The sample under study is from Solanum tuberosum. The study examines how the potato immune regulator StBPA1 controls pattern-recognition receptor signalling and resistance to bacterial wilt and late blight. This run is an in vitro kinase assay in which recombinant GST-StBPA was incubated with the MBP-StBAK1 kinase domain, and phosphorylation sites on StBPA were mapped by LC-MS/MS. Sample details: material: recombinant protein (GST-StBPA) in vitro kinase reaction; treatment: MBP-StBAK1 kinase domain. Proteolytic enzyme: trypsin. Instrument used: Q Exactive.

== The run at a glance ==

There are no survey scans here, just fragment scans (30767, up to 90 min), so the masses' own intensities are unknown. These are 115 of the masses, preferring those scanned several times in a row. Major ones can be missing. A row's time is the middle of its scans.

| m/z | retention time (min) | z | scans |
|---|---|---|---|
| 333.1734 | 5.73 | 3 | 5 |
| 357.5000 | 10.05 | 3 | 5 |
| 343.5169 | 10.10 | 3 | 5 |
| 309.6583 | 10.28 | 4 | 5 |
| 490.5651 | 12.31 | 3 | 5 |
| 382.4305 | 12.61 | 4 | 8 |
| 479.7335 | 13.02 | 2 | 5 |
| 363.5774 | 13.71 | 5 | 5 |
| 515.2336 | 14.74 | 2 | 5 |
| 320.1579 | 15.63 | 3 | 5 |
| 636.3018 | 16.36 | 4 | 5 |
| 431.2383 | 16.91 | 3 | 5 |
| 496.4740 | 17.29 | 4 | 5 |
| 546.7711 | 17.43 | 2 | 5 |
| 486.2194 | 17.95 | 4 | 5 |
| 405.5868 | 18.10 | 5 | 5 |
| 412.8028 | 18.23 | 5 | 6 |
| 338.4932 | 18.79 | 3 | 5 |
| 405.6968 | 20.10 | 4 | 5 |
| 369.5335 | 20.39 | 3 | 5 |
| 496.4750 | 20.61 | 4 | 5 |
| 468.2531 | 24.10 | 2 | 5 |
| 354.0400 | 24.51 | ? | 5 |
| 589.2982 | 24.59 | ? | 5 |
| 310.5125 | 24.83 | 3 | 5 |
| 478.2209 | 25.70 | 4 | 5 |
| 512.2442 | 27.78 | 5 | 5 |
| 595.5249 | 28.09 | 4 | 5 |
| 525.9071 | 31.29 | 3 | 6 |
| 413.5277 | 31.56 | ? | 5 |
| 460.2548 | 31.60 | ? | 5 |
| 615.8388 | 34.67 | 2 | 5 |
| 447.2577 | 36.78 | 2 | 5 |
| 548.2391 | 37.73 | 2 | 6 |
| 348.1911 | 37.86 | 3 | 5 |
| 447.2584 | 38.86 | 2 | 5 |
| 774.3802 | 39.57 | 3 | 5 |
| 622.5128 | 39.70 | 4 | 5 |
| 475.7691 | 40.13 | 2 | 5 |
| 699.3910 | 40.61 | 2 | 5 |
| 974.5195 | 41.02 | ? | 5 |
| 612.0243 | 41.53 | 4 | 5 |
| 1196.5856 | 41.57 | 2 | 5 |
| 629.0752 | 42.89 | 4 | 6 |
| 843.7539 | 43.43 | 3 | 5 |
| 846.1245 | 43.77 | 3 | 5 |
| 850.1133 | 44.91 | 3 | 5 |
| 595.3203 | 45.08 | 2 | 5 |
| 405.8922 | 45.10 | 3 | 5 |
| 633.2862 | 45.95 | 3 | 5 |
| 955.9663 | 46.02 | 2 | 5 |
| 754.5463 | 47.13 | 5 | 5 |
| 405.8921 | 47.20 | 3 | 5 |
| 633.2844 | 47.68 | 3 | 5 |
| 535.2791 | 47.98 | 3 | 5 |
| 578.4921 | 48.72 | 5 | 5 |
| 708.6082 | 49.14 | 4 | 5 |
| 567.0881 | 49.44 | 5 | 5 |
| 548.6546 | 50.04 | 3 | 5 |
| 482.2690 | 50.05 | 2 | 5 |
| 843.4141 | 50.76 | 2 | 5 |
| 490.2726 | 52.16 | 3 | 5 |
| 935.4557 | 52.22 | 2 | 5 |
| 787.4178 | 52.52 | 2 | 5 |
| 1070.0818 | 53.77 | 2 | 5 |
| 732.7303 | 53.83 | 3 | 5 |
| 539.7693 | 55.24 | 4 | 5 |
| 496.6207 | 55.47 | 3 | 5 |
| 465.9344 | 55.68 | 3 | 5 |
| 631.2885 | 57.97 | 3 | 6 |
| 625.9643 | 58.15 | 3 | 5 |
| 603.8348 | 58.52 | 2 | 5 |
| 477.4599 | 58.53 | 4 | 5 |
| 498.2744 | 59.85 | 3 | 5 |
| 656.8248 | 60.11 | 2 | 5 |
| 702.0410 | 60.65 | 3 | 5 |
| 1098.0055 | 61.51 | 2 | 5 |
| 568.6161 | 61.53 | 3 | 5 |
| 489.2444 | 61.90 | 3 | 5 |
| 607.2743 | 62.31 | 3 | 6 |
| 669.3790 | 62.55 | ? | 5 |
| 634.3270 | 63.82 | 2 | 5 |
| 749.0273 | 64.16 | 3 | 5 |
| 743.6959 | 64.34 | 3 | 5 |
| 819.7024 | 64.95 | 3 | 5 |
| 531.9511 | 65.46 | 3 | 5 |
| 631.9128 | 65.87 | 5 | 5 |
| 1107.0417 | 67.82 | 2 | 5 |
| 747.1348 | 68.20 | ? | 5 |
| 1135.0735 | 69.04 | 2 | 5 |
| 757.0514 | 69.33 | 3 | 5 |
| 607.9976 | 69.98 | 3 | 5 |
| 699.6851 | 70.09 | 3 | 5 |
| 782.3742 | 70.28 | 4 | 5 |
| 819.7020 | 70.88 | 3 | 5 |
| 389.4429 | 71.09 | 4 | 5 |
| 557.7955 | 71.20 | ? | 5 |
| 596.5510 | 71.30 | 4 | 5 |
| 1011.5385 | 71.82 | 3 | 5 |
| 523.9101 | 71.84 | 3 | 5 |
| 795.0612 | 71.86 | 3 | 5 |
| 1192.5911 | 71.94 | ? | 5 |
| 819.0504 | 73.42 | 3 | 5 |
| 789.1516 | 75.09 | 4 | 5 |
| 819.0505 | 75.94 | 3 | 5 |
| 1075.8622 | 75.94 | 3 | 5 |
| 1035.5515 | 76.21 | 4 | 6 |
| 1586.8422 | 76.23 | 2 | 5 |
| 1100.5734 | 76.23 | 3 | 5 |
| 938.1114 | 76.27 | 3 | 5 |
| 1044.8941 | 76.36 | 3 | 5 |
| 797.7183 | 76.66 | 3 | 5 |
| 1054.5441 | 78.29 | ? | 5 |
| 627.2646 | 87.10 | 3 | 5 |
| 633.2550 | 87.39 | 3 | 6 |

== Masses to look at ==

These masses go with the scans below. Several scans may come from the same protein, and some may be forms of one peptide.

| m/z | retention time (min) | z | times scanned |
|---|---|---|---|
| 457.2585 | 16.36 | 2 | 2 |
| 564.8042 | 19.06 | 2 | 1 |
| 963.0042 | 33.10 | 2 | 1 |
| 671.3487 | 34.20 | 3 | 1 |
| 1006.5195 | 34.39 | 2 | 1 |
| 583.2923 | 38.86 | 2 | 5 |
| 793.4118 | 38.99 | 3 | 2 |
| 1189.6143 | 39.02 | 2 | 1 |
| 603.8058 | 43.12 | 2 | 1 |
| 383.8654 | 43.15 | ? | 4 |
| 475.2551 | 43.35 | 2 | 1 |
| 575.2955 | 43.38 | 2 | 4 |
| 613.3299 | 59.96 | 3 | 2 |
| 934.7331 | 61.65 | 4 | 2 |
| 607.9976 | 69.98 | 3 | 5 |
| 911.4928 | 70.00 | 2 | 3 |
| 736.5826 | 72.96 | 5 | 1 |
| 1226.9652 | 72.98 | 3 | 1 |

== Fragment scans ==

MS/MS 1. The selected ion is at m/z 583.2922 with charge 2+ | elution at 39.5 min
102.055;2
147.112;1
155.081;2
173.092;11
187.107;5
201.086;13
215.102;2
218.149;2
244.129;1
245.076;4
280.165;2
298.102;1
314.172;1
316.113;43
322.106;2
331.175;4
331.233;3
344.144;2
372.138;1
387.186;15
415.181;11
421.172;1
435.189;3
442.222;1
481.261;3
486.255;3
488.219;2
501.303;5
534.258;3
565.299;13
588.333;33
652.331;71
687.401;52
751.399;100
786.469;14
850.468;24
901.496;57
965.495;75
Explained peaks: {"y1 +K": 147.112, "y2 +A": 218.149, "y3 +L": 331.233, "y5 +SM[Oxidation]": 565.299, "y6 +S": 652.331, "y7 +V": 751.399, "y8 +V": 850.468, "y9 +D": 965.495, "b2 +AE": 201.086, "b3 +D": 316.113, "b4 +V": 415.181, "y5-CH4SO": 501.303, "y6-CH4SO": 588.333, "y7-CH4SO": 687.401, "y8-CH4SO": 786.469, "y9-CH4SO": 901.496, "b3-H2O": 298.102, "a2": 173.092, "a4": 387.186, "internal VS": 187.107, "internal DV": 215.102, "internal ED": 245.076, "internal DVV": 314.172, "internal SSM[Oxidation]": 322.106, "internal EDV": 344.144, "internal VSSM[Oxidation]": 421.172, "internal SSM[Oxidation]L": 435.189, "Imm-E": 102.055}
Proposed peptide: AEDVVSSM[Oxidation]LAK (firm, 99%)
From: Nucleic acid binding protein (LOC102601596, M1CKN2)

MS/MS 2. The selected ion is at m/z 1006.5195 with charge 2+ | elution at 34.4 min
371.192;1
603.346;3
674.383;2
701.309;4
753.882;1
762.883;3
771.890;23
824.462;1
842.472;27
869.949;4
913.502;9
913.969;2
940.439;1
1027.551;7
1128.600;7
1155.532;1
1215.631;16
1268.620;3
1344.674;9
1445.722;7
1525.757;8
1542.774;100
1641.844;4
Explained peaks: {"y6": 603.346, "y7 +A": 674.383, "y9 +PA": 842.472, "y10 +A": 913.502, "y11 +N": 1027.551, "y12 +T": 1128.600, "y13 +S": 1215.631, "y14 +E": 1344.674, "y15 +T": 1445.722, "y16 +P": 1542.774, "y16²⁺": 771.890, "y17 +V": 1641.844, "y18²⁺ +P": 869.949, "b4": 371.192, "y9-H2O": 824.462, "y16-NH3": 1525.757, "y16-H2O²⁺": 762.883}
Proposed peptide: SVSPVPTESTNAPAAGSAIQK (firm, 99%)
From: Nucleic acid binding protein (LOC102601596, M1CKN2)

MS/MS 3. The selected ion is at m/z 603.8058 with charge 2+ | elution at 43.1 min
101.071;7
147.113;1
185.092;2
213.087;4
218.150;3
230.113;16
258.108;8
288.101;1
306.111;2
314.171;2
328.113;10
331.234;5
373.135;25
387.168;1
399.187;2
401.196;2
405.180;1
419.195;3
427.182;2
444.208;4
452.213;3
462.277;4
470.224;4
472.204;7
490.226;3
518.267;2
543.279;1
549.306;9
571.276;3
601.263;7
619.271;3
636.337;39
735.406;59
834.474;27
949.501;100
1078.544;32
Relative to scan 1, the neutral mass is about 41.03 Da heavier. Shared peaks include scan 1's y1, y2 and y3.
Explained peaks: {"y1 +K": 147.113, "y2 +A": 218.150, "y3 +L": 331.234, "y4 +M": 462.277, "y5 +S": 549.306, "y6 +S": 636.337, "y7 +V": 735.406, "y8 +V": 834.474, "y9 +D": 949.501, "y10 +E": 1078.544, "b2 +[Carbamidomethyl]-AE": 258.108, "b3 +D": 373.135, "b4 +V": 472.204, "b5 +V": 571.276, "a1": 101.071, "a2": 230.113, "a4": 444.208, "a5": 543.279, "internal SSM-H2O": 288.101, "internal SSM": 306.111, "internal DVV": 314.171, "internal VSSM": 405.180, "internal SSML": 419.195}
Proposed peptide: [Carbamidomethyl]-AEDVVSSMLAK (fair, 70%) or AE[Carbamidomethyl]DVVSSMLAK (speculative, 10%) or other (speculative, 20%)
Positional isomers that this scan does not fully resolve.
From: Nucleic acid binding protein (LOC102601596, M1CKN2), if the peptide is right

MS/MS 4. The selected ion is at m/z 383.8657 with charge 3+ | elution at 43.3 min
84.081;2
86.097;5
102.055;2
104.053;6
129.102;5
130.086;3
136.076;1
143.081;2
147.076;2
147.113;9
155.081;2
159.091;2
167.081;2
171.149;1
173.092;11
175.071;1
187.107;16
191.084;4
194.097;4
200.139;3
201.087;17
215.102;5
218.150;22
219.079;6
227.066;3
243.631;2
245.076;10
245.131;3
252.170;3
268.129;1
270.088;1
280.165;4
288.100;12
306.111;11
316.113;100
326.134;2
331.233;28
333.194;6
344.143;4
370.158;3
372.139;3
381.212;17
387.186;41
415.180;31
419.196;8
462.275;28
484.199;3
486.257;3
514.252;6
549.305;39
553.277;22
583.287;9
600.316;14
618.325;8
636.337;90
Against scan 1, this peptide measures about 15.99 Da lighter. Shared peaks include scan 1's b2, b3, b4, y1, y2 and y3. Moved by the same mass: scan 1's y5 to 549.305, y6 to 636.337.
Explained peaks: {"y1 +K": 147.113, "y2 +A": 218.150, "y3 +L": 331.233, "y4 +M": 462.275, "y5 +S": 549.305, "y6 +S": 636.337, "b2 +AE": 201.087, "b3 +D": 316.113, "b4 +V": 415.180, "b5 +V": 514.252, "y1-H2O": 129.102, "y1-NH3": 130.086, "y2-H2O": 200.139, "y6-H2O": 618.325, "a2": 173.092, "a4": 387.186, "a5": 486.257, "internal SS-CO": 147.076, "internal SS": 175.071, "internal VS": 187.107, "internal SM-CO": 191.084, "internal DV": 215.102, "internal SM": 219.079, "internal ED-H2O": 227.066, "internal ED": 245.076, "internal ML": 245.131, "internal SSM-H2O": 288.100, "internal SSM": 306.111, "internal EDV-H2O": 326.134, "internal EDV": 344.143, "internal SSML": 419.196, "Imm-K-NH3": 84.081, "Imm-L/I": 86.097, "Imm-E": 102.055, "Imm-M": 104.053}
Proposed peptide: AEDVVSSMLAK (firm, 99%)
From: Nucleic acid binding protein (LOC102601596, M1CKN2)

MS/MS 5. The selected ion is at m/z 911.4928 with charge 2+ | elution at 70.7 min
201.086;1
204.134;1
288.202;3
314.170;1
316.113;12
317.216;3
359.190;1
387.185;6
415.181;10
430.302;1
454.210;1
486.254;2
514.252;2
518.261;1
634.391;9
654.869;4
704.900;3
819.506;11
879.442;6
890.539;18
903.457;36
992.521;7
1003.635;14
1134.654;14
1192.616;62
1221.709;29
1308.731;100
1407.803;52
Compared with scan 4, the neutral mass is about 672.40 Da heavier. Recurring here: scan 4's b2, b3, b4 and b5. Shifted by that mass: that scan's y1 to 819.506 (y7 here), y2 to 890.539 (y8 here), y3 to 1003.635 (y9 here), y5 to 1221.709 (y11 here), y6 to 1308.731 (y12 here).
Explained peaks: {"y2 +GK": 204.134, "y3 +L": 317.216, "y4 +I": 430.302, "y6 +GF": 634.391, "y7 +K[Carbamidomethyl]": 819.506, "y8 +A": 890.539, "y9 +L": 1003.635, "y11 +SM": 1221.709, "y12 +S": 1308.731, "y12²⁺": 654.869, "y13 +V": 1407.803, "b2 +AE": 201.086, "b3 +D": 316.113, "b4 +V": 415.181, "b5 +V": 514.252, "a4": 387.185, "a5": 486.254, "internal DVV": 314.170}
Proposed peptide: AEDVVSSMLAK[Carbamidomethyl]GFILGK (fair, 75%) or other (speculative, 25%)
From: Nucleic acid binding protein (LOC102601596, M1CKN2), if the peptide is right

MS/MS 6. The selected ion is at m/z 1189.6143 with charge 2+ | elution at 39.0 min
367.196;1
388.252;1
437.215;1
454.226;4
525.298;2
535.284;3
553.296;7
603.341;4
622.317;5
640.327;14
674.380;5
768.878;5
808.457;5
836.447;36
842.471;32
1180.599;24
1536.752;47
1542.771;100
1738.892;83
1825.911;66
Relative to scan 2, the neutral mass is about 366.19 Da heavier. The peaks in common include that scan's y6, y7, y9 and y16.
Explained peaks: {"y3 +IQK": 388.252, "y6 +GSA": 603.341, "y7 +A": 674.380, "y9 +PA": 842.471, "y16": 1542.771, "y18 +PV": 1738.892, "y19 +S": 1825.911, "b4": 367.196, "b5 +S": 454.226, "b6 +V": 553.296, "b7 +S": 640.327, "b9 +PV": 836.447, "b16": 1536.752, "b6-H2O": 535.284, "b7-H2O": 622.317, "a6": 525.298, "a9": 808.457, "prec-H2O²⁺": 1180.599}
Proposed peptide: PPTASVSPVPTESTNAPAAGSAIQK (good, 90%)
From: Nucleic acid binding protein (LOC102601596, M1CKN2)

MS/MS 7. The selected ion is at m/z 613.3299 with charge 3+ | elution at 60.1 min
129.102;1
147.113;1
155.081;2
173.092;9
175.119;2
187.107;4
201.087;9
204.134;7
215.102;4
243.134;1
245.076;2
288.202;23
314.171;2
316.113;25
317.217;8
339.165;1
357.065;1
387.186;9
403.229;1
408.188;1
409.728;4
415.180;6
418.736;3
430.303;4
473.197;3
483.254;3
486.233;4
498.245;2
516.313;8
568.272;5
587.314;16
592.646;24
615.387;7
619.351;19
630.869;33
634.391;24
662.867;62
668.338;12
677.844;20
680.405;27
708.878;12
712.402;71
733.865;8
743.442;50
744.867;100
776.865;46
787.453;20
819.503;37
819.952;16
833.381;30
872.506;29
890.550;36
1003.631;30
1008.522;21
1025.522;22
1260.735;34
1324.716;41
Compared with scan 1, this peptide measures about 672.40 Da heavier. Shared peaks include scan 1's b2, b3, b4 and y1. Moved by the same mass: that scan's y2 to 890.550 (y8 here), y3 to 1003.631 (y9 here), y6 to 1324.716 (y12 here).
Explained peaks: {"y1 +K": 147.113, "y2 +G": 204.134, "y3 +L": 317.217, "y4 +I": 430.303, "y6 +GF": 634.391, "y7 +K[Carbamidomethyl]": 819.503, "y8 +A": 890.550, "y9 +L": 1003.631, "y11²⁺ +SM[Oxidation]": 619.351, "y12 +S": 1324.716, "y12²⁺": 662.867, "y13²⁺ +V": 712.402, "b2 +AE": 201.087, "b3 +D": 316.113, "b4 +V": 415.180, "y1-H2O": 129.102, "y2-NH3": 187.107, "y12-CH4SO": 1260.735, "y12-CH4SO²⁺": 630.869, "y13-CH4SO²⁺": 680.405, "a2": 173.092, "a4": 387.186, "internal DVV": 314.171}
Proposed peptide: AEDVVSSM[Oxidation]LAK[Carbamidomethyl]GFILGK (fair, 75%) or other (speculative, 25%)
From: Nucleic acid binding protein (LOC102601596, M1CKN2), if the peptide is right

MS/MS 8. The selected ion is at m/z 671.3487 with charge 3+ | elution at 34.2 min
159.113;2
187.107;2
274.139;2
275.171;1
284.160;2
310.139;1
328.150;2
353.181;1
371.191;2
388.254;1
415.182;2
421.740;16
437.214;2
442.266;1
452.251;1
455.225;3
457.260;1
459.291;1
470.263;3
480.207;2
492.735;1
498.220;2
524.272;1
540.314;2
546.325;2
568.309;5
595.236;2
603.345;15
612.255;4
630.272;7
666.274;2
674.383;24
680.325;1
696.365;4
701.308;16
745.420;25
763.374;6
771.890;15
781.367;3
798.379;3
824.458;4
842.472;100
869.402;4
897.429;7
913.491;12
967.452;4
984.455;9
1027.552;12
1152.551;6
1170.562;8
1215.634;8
The same neutral mass as scan 2, in a different charge state and at about the same time. Recurring here: scan 2's b4, y6, y7, y9, y11, y13 and y16²⁺.
Explained peaks: {"y2 +QK": 275.171, "y3 +I": 388.254, "y4 +A": 459.291, "y5 +S": 546.325, "y6 +G": 603.345, "y7 +A": 674.383, "y8 +A": 745.420, "y9 +P": 842.472, "y9²⁺": 421.740, "y10²⁺ +A": 457.260, "y11 +N": 1027.552, "y13 +ST": 1215.634, "y16²⁺ +PTE": 771.890, "b2 +SV": 187.107, "b3 +S": 274.139, "b4 +P": 371.191, "b5 +V": 470.263, "b12": 1170.562, "y4-NH3": 442.266, "y9-H2O": 824.458, "y16-NH3²⁺": 763.374, "b4-H2O": 353.181, "b5-H2O": 452.251, "b12-H2O": 1152.551, "a2": 159.113, "internal VSP": 284.160, "internal PTE-H2O": 310.139, "internal PTE": 328.150, "internal PTES": 415.182, "internal PAAGSA": 455.225, "internal PVPTE": 524.272, "internal PTESTN": 630.272}
Proposed peptide: SVSPVPTESTNAPAAGSAIQK (firm, 99%)
From: Nucleic acid binding protein (LOC102601596, M1CKN2)

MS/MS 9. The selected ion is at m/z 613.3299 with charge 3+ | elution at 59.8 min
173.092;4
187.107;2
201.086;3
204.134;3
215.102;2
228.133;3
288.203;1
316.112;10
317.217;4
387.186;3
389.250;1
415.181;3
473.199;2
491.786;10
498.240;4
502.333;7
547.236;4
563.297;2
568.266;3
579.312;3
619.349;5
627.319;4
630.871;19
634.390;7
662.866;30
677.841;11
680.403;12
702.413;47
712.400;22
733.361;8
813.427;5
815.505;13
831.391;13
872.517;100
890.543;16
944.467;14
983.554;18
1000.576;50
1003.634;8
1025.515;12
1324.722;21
Compared with scan 1, this peptide measures about 672.40 Da heavier. Recurring here: scan 1's b2, b3 and b4. Moved by the same mass: scan 1's y2 to 890.543 (y8 here), y3 to 1003.634 (y9 here), y6 to 1324.722 (y12 here).
Explained peaks: {"y2 +GK": 204.134, "y3 +L": 317.217, "y6 +GFI": 634.390, "y8 +AK[Carbamidomethyl]": 890.543, "y9 +L": 1003.634, "y11²⁺ +SM[Oxidation]": 619.349, "y12 +S": 1324.722, "y12²⁺": 662.866, "y13²⁺ +V": 712.400, "b2 +AE": 201.086, "b3 +D": 316.112, "b4 +V": 415.181, "y2-NH3": 187.107, "y12-CH4SO²⁺": 630.871, "y13-CH4SO²⁺": 680.403, "a2": 173.092, "a4": 387.186}
Proposed peptide: AEDVVSSM[Oxidation]LAK[Carbamidomethyl]GFILGK (fair, 70%) or other (speculative, 30%)
From: Nucleic acid binding protein (LOC102601596, M1CKN2), if the peptide is right

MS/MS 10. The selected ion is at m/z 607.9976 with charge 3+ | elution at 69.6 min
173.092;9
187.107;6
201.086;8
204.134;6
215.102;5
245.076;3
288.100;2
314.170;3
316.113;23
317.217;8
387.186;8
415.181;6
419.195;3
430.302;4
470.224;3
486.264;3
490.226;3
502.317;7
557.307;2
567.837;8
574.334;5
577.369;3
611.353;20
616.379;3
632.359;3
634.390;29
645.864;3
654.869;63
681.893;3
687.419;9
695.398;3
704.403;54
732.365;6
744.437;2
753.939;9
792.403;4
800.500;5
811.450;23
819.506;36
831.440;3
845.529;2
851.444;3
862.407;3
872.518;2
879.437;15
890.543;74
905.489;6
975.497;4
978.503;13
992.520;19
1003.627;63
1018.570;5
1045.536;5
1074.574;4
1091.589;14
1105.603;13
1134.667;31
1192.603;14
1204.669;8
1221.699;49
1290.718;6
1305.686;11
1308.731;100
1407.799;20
Relative to scan 4, the neutral mass is about 672.40 Da heavier. Shared peaks include that scan's b2, b3 and b4. Moved by the same mass: that scan's y1 to 819.506 (y7 here), y2 to 890.543 (y8 here), y3 to 1003.627 (y9 here), y4 to 1134.667 (y10 here), y5 to 1221.699 (y11 here).
Explained peaks: {"y2 +GK": 204.134, "y3 +L": 317.217, "y4 +I": 430.302, "y5 +F": 577.369, "y6 +G": 634.390, "y7 +K[Carbamidomethyl]": 819.506, "y8 +A": 890.543, "y9 +L": 1003.627, "y9²⁺": 502.317, "y10 +M": 1134.667, "y10²⁺": 567.837, "y11 +S": 1221.699, "y11²⁺": 611.353, "y12 +S": 1308.731, "y12²⁺": 654.869, "y13 +V": 1407.799, "y13²⁺": 704.403, "y14²⁺ +V": 753.939, "y15²⁺ +D": 811.450, "b2 +AE": 201.086, "b3 +D": 316.113, "b4 +V": 415.181, "y2-NH3": 187.107, "y11-NH3": 1204.669, "y12-H2O": 1290.718, "y12-H2O²⁺": 645.864, "y13-H2O²⁺": 695.398, "a2": 173.092, "a4": 387.186, "internal DV": 215.102, "internal ED": 245.076, "internal DVV": 314.170, "internal SSML": 419.195}
Proposed peptide: AEDVVSSMLAK[Carbamidomethyl]GFILGK (good, 90%)
From: Nucleic acid binding protein (LOC102601596, M1CKN2)

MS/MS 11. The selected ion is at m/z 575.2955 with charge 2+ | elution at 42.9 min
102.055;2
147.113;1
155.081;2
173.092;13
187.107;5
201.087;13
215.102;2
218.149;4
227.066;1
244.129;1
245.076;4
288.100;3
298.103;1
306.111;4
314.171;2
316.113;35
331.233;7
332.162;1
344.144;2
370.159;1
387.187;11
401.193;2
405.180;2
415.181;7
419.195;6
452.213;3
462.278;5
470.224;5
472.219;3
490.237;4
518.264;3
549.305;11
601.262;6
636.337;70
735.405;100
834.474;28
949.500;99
The same neutral mass as scan 4, at another charge and at about the same time. The peaks in common include that scan's b3, b4, y1, y2, y3, y4, y5 and y6.
Explained peaks: {"y1 +K": 147.113, "y2 +A": 218.149, "y3 +L": 331.233, "y4 +M": 462.278, "y5 +S": 549.305, "y6 +S": 636.337, "y7 +V": 735.405, "y8 +V": 834.474, "y9 +D": 949.500, "b2 +AE": 201.087, "b3 +D": 316.113, "b4 +V": 415.181, "b3-H2O": 298.103, "a2": 173.092, "a4": 387.187, "internal VS": 187.107, "internal DV": 215.102, "internal ED-H2O": 227.066, "internal ED": 245.076, "internal SSM-H2O": 288.100, "internal SSM": 306.111, "internal DVV": 314.171, "internal SML": 332.162, "internal EDV": 344.144, "internal VSSM": 405.180, "internal SSML": 419.195, "Imm-E": 102.055}
Proposed peptide: AEDVVSSMLAK (firm, 99%)
From: Nucleic acid binding protein (LOC102601596, M1CKN2)

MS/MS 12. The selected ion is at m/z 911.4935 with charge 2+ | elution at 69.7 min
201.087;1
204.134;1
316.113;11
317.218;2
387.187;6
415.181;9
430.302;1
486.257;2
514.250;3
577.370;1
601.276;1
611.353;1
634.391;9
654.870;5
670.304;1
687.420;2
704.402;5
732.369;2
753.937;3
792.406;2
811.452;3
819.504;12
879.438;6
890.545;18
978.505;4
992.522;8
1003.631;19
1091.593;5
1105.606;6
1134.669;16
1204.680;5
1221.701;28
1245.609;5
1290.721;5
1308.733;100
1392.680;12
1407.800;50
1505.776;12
Same neutral mass as scan 10, at another charge and at about the same time. Shared peaks include scan 10's y11, y11²⁺, y12, y12²⁺, y13, y13²⁺, y14²⁺ and y15²⁺.
Explained peaks: {"y2 +GK": 204.134, "y3 +L": 317.218, "y4 +I": 430.302, "y5 +F": 577.370, "y6 +G": 634.391, "y7 +K[Carbamidomethyl]": 819.504, "y8 +A": 890.545, "y9 +L": 1003.631, "y10 +M": 1134.669, "y11 +S": 1221.701, "y11²⁺": 611.353, "y12 +S": 1308.733, "y12²⁺": 654.870, "y13 +V": 1407.800, "y13²⁺": 704.402, "y14²⁺ +V": 753.937, "y15²⁺ +D": 811.452, "b2 +AE": 201.087, "b3 +D": 316.113, "b4 +V": 415.181, "b5 +V": 514.250, "b6 +S": 601.276, "b12": 1245.609, "b13 +F": 1392.680, "b14 +I": 1505.776, "y11-NH3": 1204.680, "y12-H2O": 1290.721, "b7-H2O": 670.304, "a4": 387.187, "a5": 486.257}
Proposed peptide: AEDVVSSMLAK[Carbamidomethyl]GFILGK (good, 90%)
From: Nucleic acid binding protein (LOC102601596, M1CKN2)

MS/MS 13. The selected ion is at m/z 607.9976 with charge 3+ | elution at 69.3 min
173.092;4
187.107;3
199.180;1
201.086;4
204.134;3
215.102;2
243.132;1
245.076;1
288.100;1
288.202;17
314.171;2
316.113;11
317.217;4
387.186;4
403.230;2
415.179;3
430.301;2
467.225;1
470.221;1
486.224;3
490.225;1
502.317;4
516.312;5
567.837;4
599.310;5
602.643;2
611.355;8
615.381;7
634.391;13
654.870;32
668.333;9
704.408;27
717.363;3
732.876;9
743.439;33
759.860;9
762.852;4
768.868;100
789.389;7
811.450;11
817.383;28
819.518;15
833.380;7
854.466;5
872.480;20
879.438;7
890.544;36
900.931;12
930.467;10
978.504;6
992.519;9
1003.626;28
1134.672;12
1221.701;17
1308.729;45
Same precursor as scan 10 and at about the same time. Recurring here: scan 10's y10, y10²⁺, y11, y11²⁺, y12, y12²⁺, y13²⁺ and y15²⁺.
Explained peaks: {"y2 +GK": 204.134, "y3 +L": 317.217, "y4 +I": 430.301, "y6 +GF": 634.391, "y8 +AK[Carbamidomethyl]": 890.544, "y9 +L": 1003.626, "y9²⁺": 502.317, "y10 +M": 1134.672, "y10²⁺": 567.837, "y11 +S": 1221.701, "y11²⁺": 611.355, "y12 +S": 1308.729, "y12²⁺": 654.870, "y13²⁺ +V": 704.408, "y15²⁺ +DV": 811.450, "b2 +AE": 201.086, "b3 +D": 316.113, "b4 +V": 415.179, "y2-NH3": 187.107, "a2": 173.092, "a4": 387.186, "internal DV": 215.102, "internal ED": 245.076, "internal DVV": 314.171}
Proposed peptide: AEDVVSSMLAK[Carbamidomethyl]GFILGK (fair, 75%) or other (speculative, 25%)
From: Nucleic acid binding protein (LOC102601596, M1CKN2), if the peptide is right

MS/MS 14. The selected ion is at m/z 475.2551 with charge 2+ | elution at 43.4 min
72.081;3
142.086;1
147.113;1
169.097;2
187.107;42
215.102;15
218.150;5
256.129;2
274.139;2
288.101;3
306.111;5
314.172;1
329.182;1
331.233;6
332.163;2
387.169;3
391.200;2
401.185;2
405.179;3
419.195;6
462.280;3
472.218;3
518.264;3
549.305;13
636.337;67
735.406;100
Against scan 4, the neutral mass is about 200.08 Da lighter. Shared peaks include scan 4's y1, y2, y3, y5 and y6. Moved by the same mass: scan 4's b4 to 215.102 (b2 here), b5 to 314.172 (b3 here).
Explained peaks: {"y1 +K": 147.113, "y2 +A": 218.150, "y3 +L": 331.233, "y5 +SM": 549.305, "y6 +S": 636.337, "y7 +V": 735.406, "b2 +DV": 215.102, "b3 +V": 314.172, "a2": 187.107, "internal VSS-H2O": 256.129, "internal VSS": 274.139, "internal SSM-H2O": 288.101, "internal SSM": 306.111, "internal SML": 332.163, "internal VSSM": 405.179, "internal SSML": 419.195, "Imm-V": 72.081}
Proposed peptide: DVVSSMLAK (firm, 99%)
From: Nucleic acid binding protein (LOC102601596, M1CKN2)

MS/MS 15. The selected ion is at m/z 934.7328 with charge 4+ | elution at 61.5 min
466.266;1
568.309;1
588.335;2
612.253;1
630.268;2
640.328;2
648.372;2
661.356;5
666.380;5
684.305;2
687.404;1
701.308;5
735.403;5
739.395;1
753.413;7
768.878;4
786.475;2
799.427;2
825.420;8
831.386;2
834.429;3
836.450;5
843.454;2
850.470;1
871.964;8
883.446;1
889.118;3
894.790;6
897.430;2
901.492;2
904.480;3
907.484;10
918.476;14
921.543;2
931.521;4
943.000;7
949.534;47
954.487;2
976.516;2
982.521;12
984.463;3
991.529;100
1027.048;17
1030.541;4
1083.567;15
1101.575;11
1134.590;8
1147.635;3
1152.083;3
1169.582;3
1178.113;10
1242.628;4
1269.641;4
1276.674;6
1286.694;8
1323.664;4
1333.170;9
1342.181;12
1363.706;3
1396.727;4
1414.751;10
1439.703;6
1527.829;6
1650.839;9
Explained peaks: {"y7": 735.403, "y18³⁺": 640.328, "y26³⁺": 897.430, "b7": 666.380, "b8 +S": 753.413, "b9 +P": 850.470, "b10 +V": 949.534, "b12 +PT": 1147.635, "b13 +E": 1276.674, "b14 +S": 1363.706, "b7-H2O": 648.372, "b10-H2O": 931.521, "a10": 921.543, "internal PTESTN": 630.268}
Proposed peptide: LPPTASVSPVPTESTNAPAAGSAIQK[Glutaryl]AEDVVSSMLAK (speculative, 20%) or LPPTASVSPVPTESTNAPAAGSAIQKAEDVVSSMLAK[Glutaryl] (speculative, 20%) or other (tentative, 60%)
Positional isomers that this scan does not fully resolve.
From: Nucleic acid binding protein (LOC102601596, M1CKN2), if the peptide is right

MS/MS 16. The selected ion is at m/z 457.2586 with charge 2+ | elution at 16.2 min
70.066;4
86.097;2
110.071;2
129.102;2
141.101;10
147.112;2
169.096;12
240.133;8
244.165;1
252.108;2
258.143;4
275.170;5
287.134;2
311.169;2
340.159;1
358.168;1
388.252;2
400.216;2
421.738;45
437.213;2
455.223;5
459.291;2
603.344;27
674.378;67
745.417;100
Against scan 8, the neutral mass is about 1098.52 Da lighter. Recurring here: that scan's y2, y3, y4, y6, y7, y8 and y9²⁺.
Explained peaks: {"y1 +K": 147.112, "y2 +Q": 275.170, "y3 +I": 388.252, "y4 +A": 459.291, "y6 +GS": 603.344, "y7 +A": 674.378, "y8 +A": 745.417, "y9²⁺ +P": 421.738, "b2 +AP": 169.096, "b3 +A": 240.133, "b4 +A": 311.169, "b6 +GS": 455.223, "y1-H2O": 129.102, "y2-NH3": 258.143, "b6-H2O": 437.213, "a2": 141.101, "internal AAGS": 287.134, "internal SAIQ": 400.216, "Imm-P": 70.066, "Imm-L/I": 86.097}
Proposed peptide: APAAGSAIQK (firm, 99%)
From: Nucleic acid binding protein (LOC102601596, M1CKN2)

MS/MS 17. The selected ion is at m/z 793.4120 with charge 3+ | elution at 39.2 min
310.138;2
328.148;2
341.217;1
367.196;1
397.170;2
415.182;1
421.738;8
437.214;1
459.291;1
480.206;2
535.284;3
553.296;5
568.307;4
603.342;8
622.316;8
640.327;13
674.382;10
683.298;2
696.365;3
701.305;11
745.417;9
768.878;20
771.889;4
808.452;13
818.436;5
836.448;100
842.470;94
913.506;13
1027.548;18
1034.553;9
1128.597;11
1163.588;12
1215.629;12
The same neutral mass as scan 6, in a different charge state and at about the same time. The peaks in common include scan 6's b4, b6, b7, b9, y6, y7 and y9.
Explained peaks: {"y4": 459.291, "y6 +GS": 603.342, "y7 +A": 674.382, "y8 +A": 745.417, "y9 +P": 842.470, "y9²⁺": 421.738, "y10 +A": 913.506, "y11 +N": 1027.548, "y12 +T": 1128.597, "y13 +S": 1215.629, "y16²⁺ +PTE": 771.889, "b4": 367.196, "b6 +SV": 553.296, "b7 +S": 640.327, "b9 +PV": 836.448, "b11 +PT": 1034.553, "b12 +E": 1163.588, "b6-H2O": 535.284, "b7-H2O": 622.316, "b9-H2O": 818.436, "a9": 808.452, "internal PTE-H2O": 310.138, "internal PTE": 328.148, "internal PTES": 415.182}
Proposed peptide: PPTASVSPVPTESTNAPAAGSAIQK (firm, 99%)
From: Nucleic acid binding protein (LOC102601596, M1CKN2)

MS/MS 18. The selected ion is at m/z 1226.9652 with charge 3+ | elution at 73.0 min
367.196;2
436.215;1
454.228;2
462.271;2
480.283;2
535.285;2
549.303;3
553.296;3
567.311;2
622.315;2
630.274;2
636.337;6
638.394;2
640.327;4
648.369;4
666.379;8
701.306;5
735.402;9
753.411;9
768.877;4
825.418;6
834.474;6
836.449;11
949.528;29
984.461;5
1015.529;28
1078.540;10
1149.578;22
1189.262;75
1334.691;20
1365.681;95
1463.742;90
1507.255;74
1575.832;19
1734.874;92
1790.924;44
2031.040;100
Relative to scan 11, this peptide measures about 2529.30 Da heavier. The peaks in common include that scan's y4, y5, y6, y7 and y8.
Explained peaks: {"y4": 462.271, "y5 +S": 549.303, "y6 +S": 636.337, "y7 +V": 735.402, "y8 +V": 834.474, "y10 +ED": 1078.540, "y11 +A": 1149.578, "y12 +K[Carbamidomethyl]": 1334.691, "y14 +IQ": 1575.832, "y17 +GSA": 1790.924, "y20²⁺ +PAA": 1015.529, "y29²⁺": 1463.742, "y30²⁺ +S": 1507.255, "y35²⁺": 1734.874, "y36³⁺ +P": 1189.262, "b5": 480.283, "b6 +S": 567.311, "b7 +V": 666.379, "b8 +S": 753.411, "b10 +PV": 949.528, "b7-H2O": 648.369, "internal PPTA": 367.196, "internal PPTAS": 454.228, "internal PPTASV": 553.296, "internal PTESTN": 630.274}
Proposed peptide: LPPTASVSPVPTESTNAPAAGSAIQK[Carbamidomethyl]AEDVVSSMLAK (fair, 75%) or other (speculative, 25%)
From: Nucleic acid binding protein (LOC102601596, M1CKN2), if the peptide is right

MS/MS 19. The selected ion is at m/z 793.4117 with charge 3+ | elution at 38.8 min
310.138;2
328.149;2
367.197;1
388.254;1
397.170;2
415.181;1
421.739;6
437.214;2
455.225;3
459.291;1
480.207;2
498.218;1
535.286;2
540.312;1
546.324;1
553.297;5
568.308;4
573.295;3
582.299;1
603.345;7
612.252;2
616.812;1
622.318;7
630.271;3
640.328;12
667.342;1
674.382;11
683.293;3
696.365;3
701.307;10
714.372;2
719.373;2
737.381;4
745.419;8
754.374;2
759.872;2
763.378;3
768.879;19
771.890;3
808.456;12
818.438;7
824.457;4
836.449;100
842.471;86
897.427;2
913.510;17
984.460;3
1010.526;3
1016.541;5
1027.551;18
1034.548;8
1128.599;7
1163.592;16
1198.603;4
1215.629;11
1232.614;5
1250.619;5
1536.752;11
Same neutral mass as scan 6, at another charge and at about the same time. Recurring here: that scan's b6, b7, b9, b16, y3, y6, y7 and y9.
Explained peaks: {"y3 +IQK": 388.254, "y4 +A": 459.291, "y5 +S": 546.324, "y6 +G": 603.345, "y7 +A": 674.382, "y8 +A": 745.419, "y9 +P": 842.471, "y9²⁺": 421.739, "y10 +A": 913.510, "y11 +N": 1027.551, "y12 +T": 1128.599, "y13 +S": 1215.629, "y16²⁺ +PTE": 771.890, "b4": 367.197, "b6 +SV": 553.297, "b7 +S": 640.328, "b8 +P": 737.381, "b9 +V": 836.449, "b11 +PT": 1034.548, "b12 +E": 1163.592, "b13 +S": 1250.619, "b16 +TNA": 1536.752, "y9-H2O": 824.457, "y11-NH3": 1010.526, "y13-NH3": 1198.603, "y16-NH3²⁺": 763.378, "b6-H2O": 535.286, "b7-H2O": 622.318, "b8-H2O": 719.373, "b9-H2O": 818.438, "b11-H2O": 1016.541, "b13-H2O": 1232.614, "a9": 808.456, "internal PTE-H2O": 310.138, "internal PTE": 328.149, "internal PTES": 415.181, "internal PAAGSA": 455.225, "internal PTESTN": 630.271}
Proposed peptide: PPTASVSPVPTESTNAPAAGSAIQK (firm, 99%)
From: Nucleic acid binding protein (LOC102601596, M1CKN2)

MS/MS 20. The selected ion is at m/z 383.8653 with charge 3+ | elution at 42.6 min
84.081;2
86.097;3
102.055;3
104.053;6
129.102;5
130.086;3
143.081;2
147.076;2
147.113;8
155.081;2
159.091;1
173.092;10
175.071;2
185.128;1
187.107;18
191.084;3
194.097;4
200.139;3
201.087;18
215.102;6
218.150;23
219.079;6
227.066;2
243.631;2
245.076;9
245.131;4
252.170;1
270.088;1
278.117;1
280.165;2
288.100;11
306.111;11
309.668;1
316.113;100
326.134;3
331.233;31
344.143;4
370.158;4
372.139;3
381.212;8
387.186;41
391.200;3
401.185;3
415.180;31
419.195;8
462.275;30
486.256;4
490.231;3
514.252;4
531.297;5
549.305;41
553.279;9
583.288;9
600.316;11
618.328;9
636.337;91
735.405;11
The same precursor as scan 4. The peaks in common include scan 4's b4, b5, y1, y2, y3, y4, y5 and y6.
Explained peaks: {"y1 +K": 147.113, "y2 +A": 218.150, "y3 +L": 331.233, "y4 +M": 462.275, "y5 +S": 549.305, "y6 +S": 636.337, "y7 +V": 735.405, "b2 +AE": 201.087, "b3 +D": 316.113, "b4 +V": 415.180, "b5 +V": 514.252, "y1-H2O": 129.102, "y1-NH3": 130.086, "y2-H2O": 200.139, "y5-H2O": 531.297, "y6-H2O": 618.328, "y6-H2O²⁺": 309.668, "a2": 173.092, "a4": 387.186, "a5": 486.256, "internal SS-CO": 147.076, "internal SS": 175.071, "internal LA": 185.128, "internal VS": 187.107, "internal SM-CO": 191.084, "internal DV": 215.102, "internal SM": 219.079, "internal ED-H2O": 227.066, "internal ED": 245.076, "internal ML": 245.131, "internal SSM-H2O": 288.100, "internal SSM": 306.111, "internal EDV-H2O": 326.134, "internal EDV": 344.143, "internal SSML": 419.195, "Imm-K-NH3": 84.081, "Imm-L/I": 86.097, "Imm-E": 102.055, "Imm-M": 104.053}
Proposed peptide: AEDVVSSMLAK (firm, 99%)
From: Nucleic acid binding protein (LOC102601596, M1CKN2)

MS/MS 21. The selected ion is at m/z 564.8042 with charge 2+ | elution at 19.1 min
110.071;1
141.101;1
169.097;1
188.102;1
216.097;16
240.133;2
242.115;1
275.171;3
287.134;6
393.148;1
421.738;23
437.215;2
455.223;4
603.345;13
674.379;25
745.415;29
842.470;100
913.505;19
Compared with scan 16, this peptide measures about 215.09 Da heavier. Recurring here: that scan's y2, y6, y7, y8 and y9²⁺. Shifted by that mass: scan 16's b3 to 455.223 (b5 here).
Explained peaks: {"y2 +QK": 275.171, "y6": 603.345, "y7 +A": 674.379, "y8 +A": 745.415, "y9 +P": 842.470, "y9²⁺": 421.738, "y10 +A": 913.505, "b2 +TN": 216.097, "b3 +A": 287.134, "b5 +PA": 455.223, "b5-H2O": 437.215, "a2": 188.102, "internal AP-CO": 141.101, "internal AP": 169.097, "internal APA": 240.133}
Proposed peptide: TNAPAAGSAIQK (firm, 99%)
From: Nucleic acid binding protein (LOC102601596, M1CKN2)

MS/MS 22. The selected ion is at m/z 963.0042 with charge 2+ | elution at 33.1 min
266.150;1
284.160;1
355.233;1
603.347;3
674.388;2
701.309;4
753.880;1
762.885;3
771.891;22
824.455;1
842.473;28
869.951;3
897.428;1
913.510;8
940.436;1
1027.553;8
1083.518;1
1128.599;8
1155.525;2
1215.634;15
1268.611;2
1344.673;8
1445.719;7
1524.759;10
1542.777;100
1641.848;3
Relative to scan 8, the neutral mass is about 87.03 Da lighter. Recurring here: scan 8's y6, y7, y9, y11, y13 and y16²⁺. Shifted by that mass: that scan's b4 to 284.160 (b3 here).
Explained peaks: {"y6": 603.347, "y7 +A": 674.388, "y9 +PA": 842.473, "y10 +A": 913.510, "y11 +N": 1027.553, "y12 +T": 1128.599, "y13 +S": 1215.634, "y14 +E": 1344.673, "y15 +T": 1445.719, "y16 +P": 1542.777, "y16²⁺": 771.891, "y17 +V": 1641.848, "y18²⁺ +P": 869.951, "b3 +VSP": 284.160, "y9-H2O": 824.455, "y16-H2O": 1524.759, "y16-H2O²⁺": 762.885, "b3-H2O": 266.150}
Proposed peptide: VSPVPTESTNAPAAGSAIQK (firm, 99%)
From: Nucleic acid binding protein (LOC102601596, M1CKN2)

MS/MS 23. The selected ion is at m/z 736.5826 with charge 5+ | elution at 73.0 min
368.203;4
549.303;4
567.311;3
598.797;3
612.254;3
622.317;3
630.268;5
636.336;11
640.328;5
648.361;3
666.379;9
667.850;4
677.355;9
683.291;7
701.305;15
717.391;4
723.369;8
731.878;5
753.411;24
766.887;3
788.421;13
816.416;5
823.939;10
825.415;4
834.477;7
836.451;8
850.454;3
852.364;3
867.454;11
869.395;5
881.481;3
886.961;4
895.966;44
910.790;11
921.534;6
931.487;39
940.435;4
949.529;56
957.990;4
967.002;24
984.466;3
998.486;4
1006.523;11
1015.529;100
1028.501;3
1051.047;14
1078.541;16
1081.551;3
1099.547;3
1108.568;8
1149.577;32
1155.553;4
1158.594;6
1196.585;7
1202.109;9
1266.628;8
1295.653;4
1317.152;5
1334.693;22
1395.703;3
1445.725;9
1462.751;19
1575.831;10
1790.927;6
Compared with scan 11, the neutral mass is about 2529.30 Da heavier. Shared peaks include scan 11's y5, y6 and y8.
Explained peaks: {"y5": 549.303, "y6 +S": 636.336, "y7²⁺ +V": 368.203, "y8 +V": 834.477, "y10 +ED": 1078.541, "y11 +A": 1149.577, "y12 +K[Carbamidomethyl]": 1334.693, "y12²⁺": 667.850, "y13 +Q": 1462.751, "y13²⁺": 731.878, "y14 +I": 1575.831, "y14²⁺": 788.421, "y15²⁺ +A": 823.939, "y16²⁺ +S": 867.454, "y17 +G": 1790.927, "y17²⁺": 895.966, "y18²⁺ +A": 931.487, "y19²⁺ +A": 967.002, "y20²⁺ +P": 1015.529, "y20³⁺": 677.355, "y21²⁺ +A": 1051.047, "y23²⁺ +TN": 1158.594, "y24²⁺ +S": 1202.109, "y25²⁺ +E": 1266.628, "y26²⁺ +T": 1317.152, "y27³⁺ +P": 910.790, "b6": 567.311, "b7 +V": 666.379, "b8 +S": 753.411, "b10 +PV": 949.529, "y7-H2O": 717.391, "y13-NH3": 1445.725, "y13-NH3²⁺": 723.369, "y17-H2O²⁺": 886.961, "y19-H2O²⁺": 957.990, "y20-H2O²⁺": 1006.523, "y22-NH3²⁺": 1099.547, "a10": 921.534, "internal PTESTN": 630.268}
Proposed peptide: LPPTASVSPVPTESTNAPAAGSAIQK[Carbamidomethyl]AEDVVSSMLAK (fair, 75%) or other (speculative, 25%)
From: Nucleic acid binding protein (LOC102601596, M1CKN2), if the peptide is right

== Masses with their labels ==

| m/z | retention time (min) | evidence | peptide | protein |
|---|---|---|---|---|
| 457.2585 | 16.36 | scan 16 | APAAGSAIQK | Nucleic acid binding protein (M1CKN2) |
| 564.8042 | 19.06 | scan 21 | TNAPAAGSAIQK | Nucleic acid binding protein (M1CKN2) |
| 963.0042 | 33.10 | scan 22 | VSPVPTESTNAPAAGSAIQK | Nucleic acid binding protein (M1CKN2) |
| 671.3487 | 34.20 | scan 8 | SVSPVPTESTNAPAAGSAIQK | Nucleic acid binding protein (M1CKN2) |
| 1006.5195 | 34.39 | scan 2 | SVSPVPTESTNAPAAGSAIQK | Nucleic acid binding protein (M1CKN2) |
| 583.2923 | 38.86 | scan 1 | AEDVVSSM[Oxidation]LAK | Nucleic acid binding protein (M1CKN2) |
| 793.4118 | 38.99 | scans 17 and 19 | PPTASVSPVPTESTNAPAAGSAIQK | Nucleic acid binding protein (M1CKN2) |
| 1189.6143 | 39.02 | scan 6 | PPTASVSPVPTESTNAPAAGSAIQK | Nucleic acid binding protein (M1CKN2) |
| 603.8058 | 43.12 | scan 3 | [Carbamidomethyl]-AEDVVSSMLAK (uncertain) | Nucleic acid binding protein (M1CKN2), if the peptide is right |
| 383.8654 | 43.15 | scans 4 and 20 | AEDVVSSMLAK | Nucleic acid binding protein (M1CKN2) |
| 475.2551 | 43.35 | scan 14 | DVVSSMLAK | Nucleic acid binding protein (M1CKN2) |
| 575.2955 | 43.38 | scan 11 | AEDVVSSMLAK | Nucleic acid binding protein (M1CKN2) |
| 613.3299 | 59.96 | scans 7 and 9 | AEDVVSSM[Oxidation]LAK[Carbamidomethyl]GFILGK (uncertain) | Nucleic acid binding protein (M1CKN2), if the peptide is right |
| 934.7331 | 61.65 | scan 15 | LPPTASVSPVPTESTNAPAAGSAIQK[Glutaryl]AEDVVSSMLAK (only a guess) | Nucleic acid binding protein (M1CKN2), if the peptide is right |
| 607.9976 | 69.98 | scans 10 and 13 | AEDVVSSMLAK[Carbamidomethyl]GFILGK | Nucleic acid binding protein (M1CKN2) |
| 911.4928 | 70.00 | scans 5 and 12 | AEDVVSSMLAK[Carbamidomethyl]GFILGK | Nucleic acid binding protein (M1CKN2) |
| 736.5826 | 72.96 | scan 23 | LPPTASVSPVPTESTNAPAAGSAIQK[Carbamidomethyl]AEDVVSSMLAK (uncertain) | Nucleic acid binding protein (M1CKN2), if the peptide is right |
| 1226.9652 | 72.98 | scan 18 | LPPTASVSPVPTESTNAPAAGSAIQK[Carbamidomethyl]AEDVVSSMLAK (uncertain) | Nucleic acid binding protein (M1CKN2), if the peptide is right |

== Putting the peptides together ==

- Scans 1, 2, 4, 6, 8, 10, 11, 12, 14, 16, 17, 19, 20, 21 and 22: 8 peptides of Nucleic acid binding protein (LOC102601596, M1CKN2). These scans cover residues 82-123 of its 340 residues. Scans 3, 5, 7, 9, 13, 15, 18 and 23 may belong here too.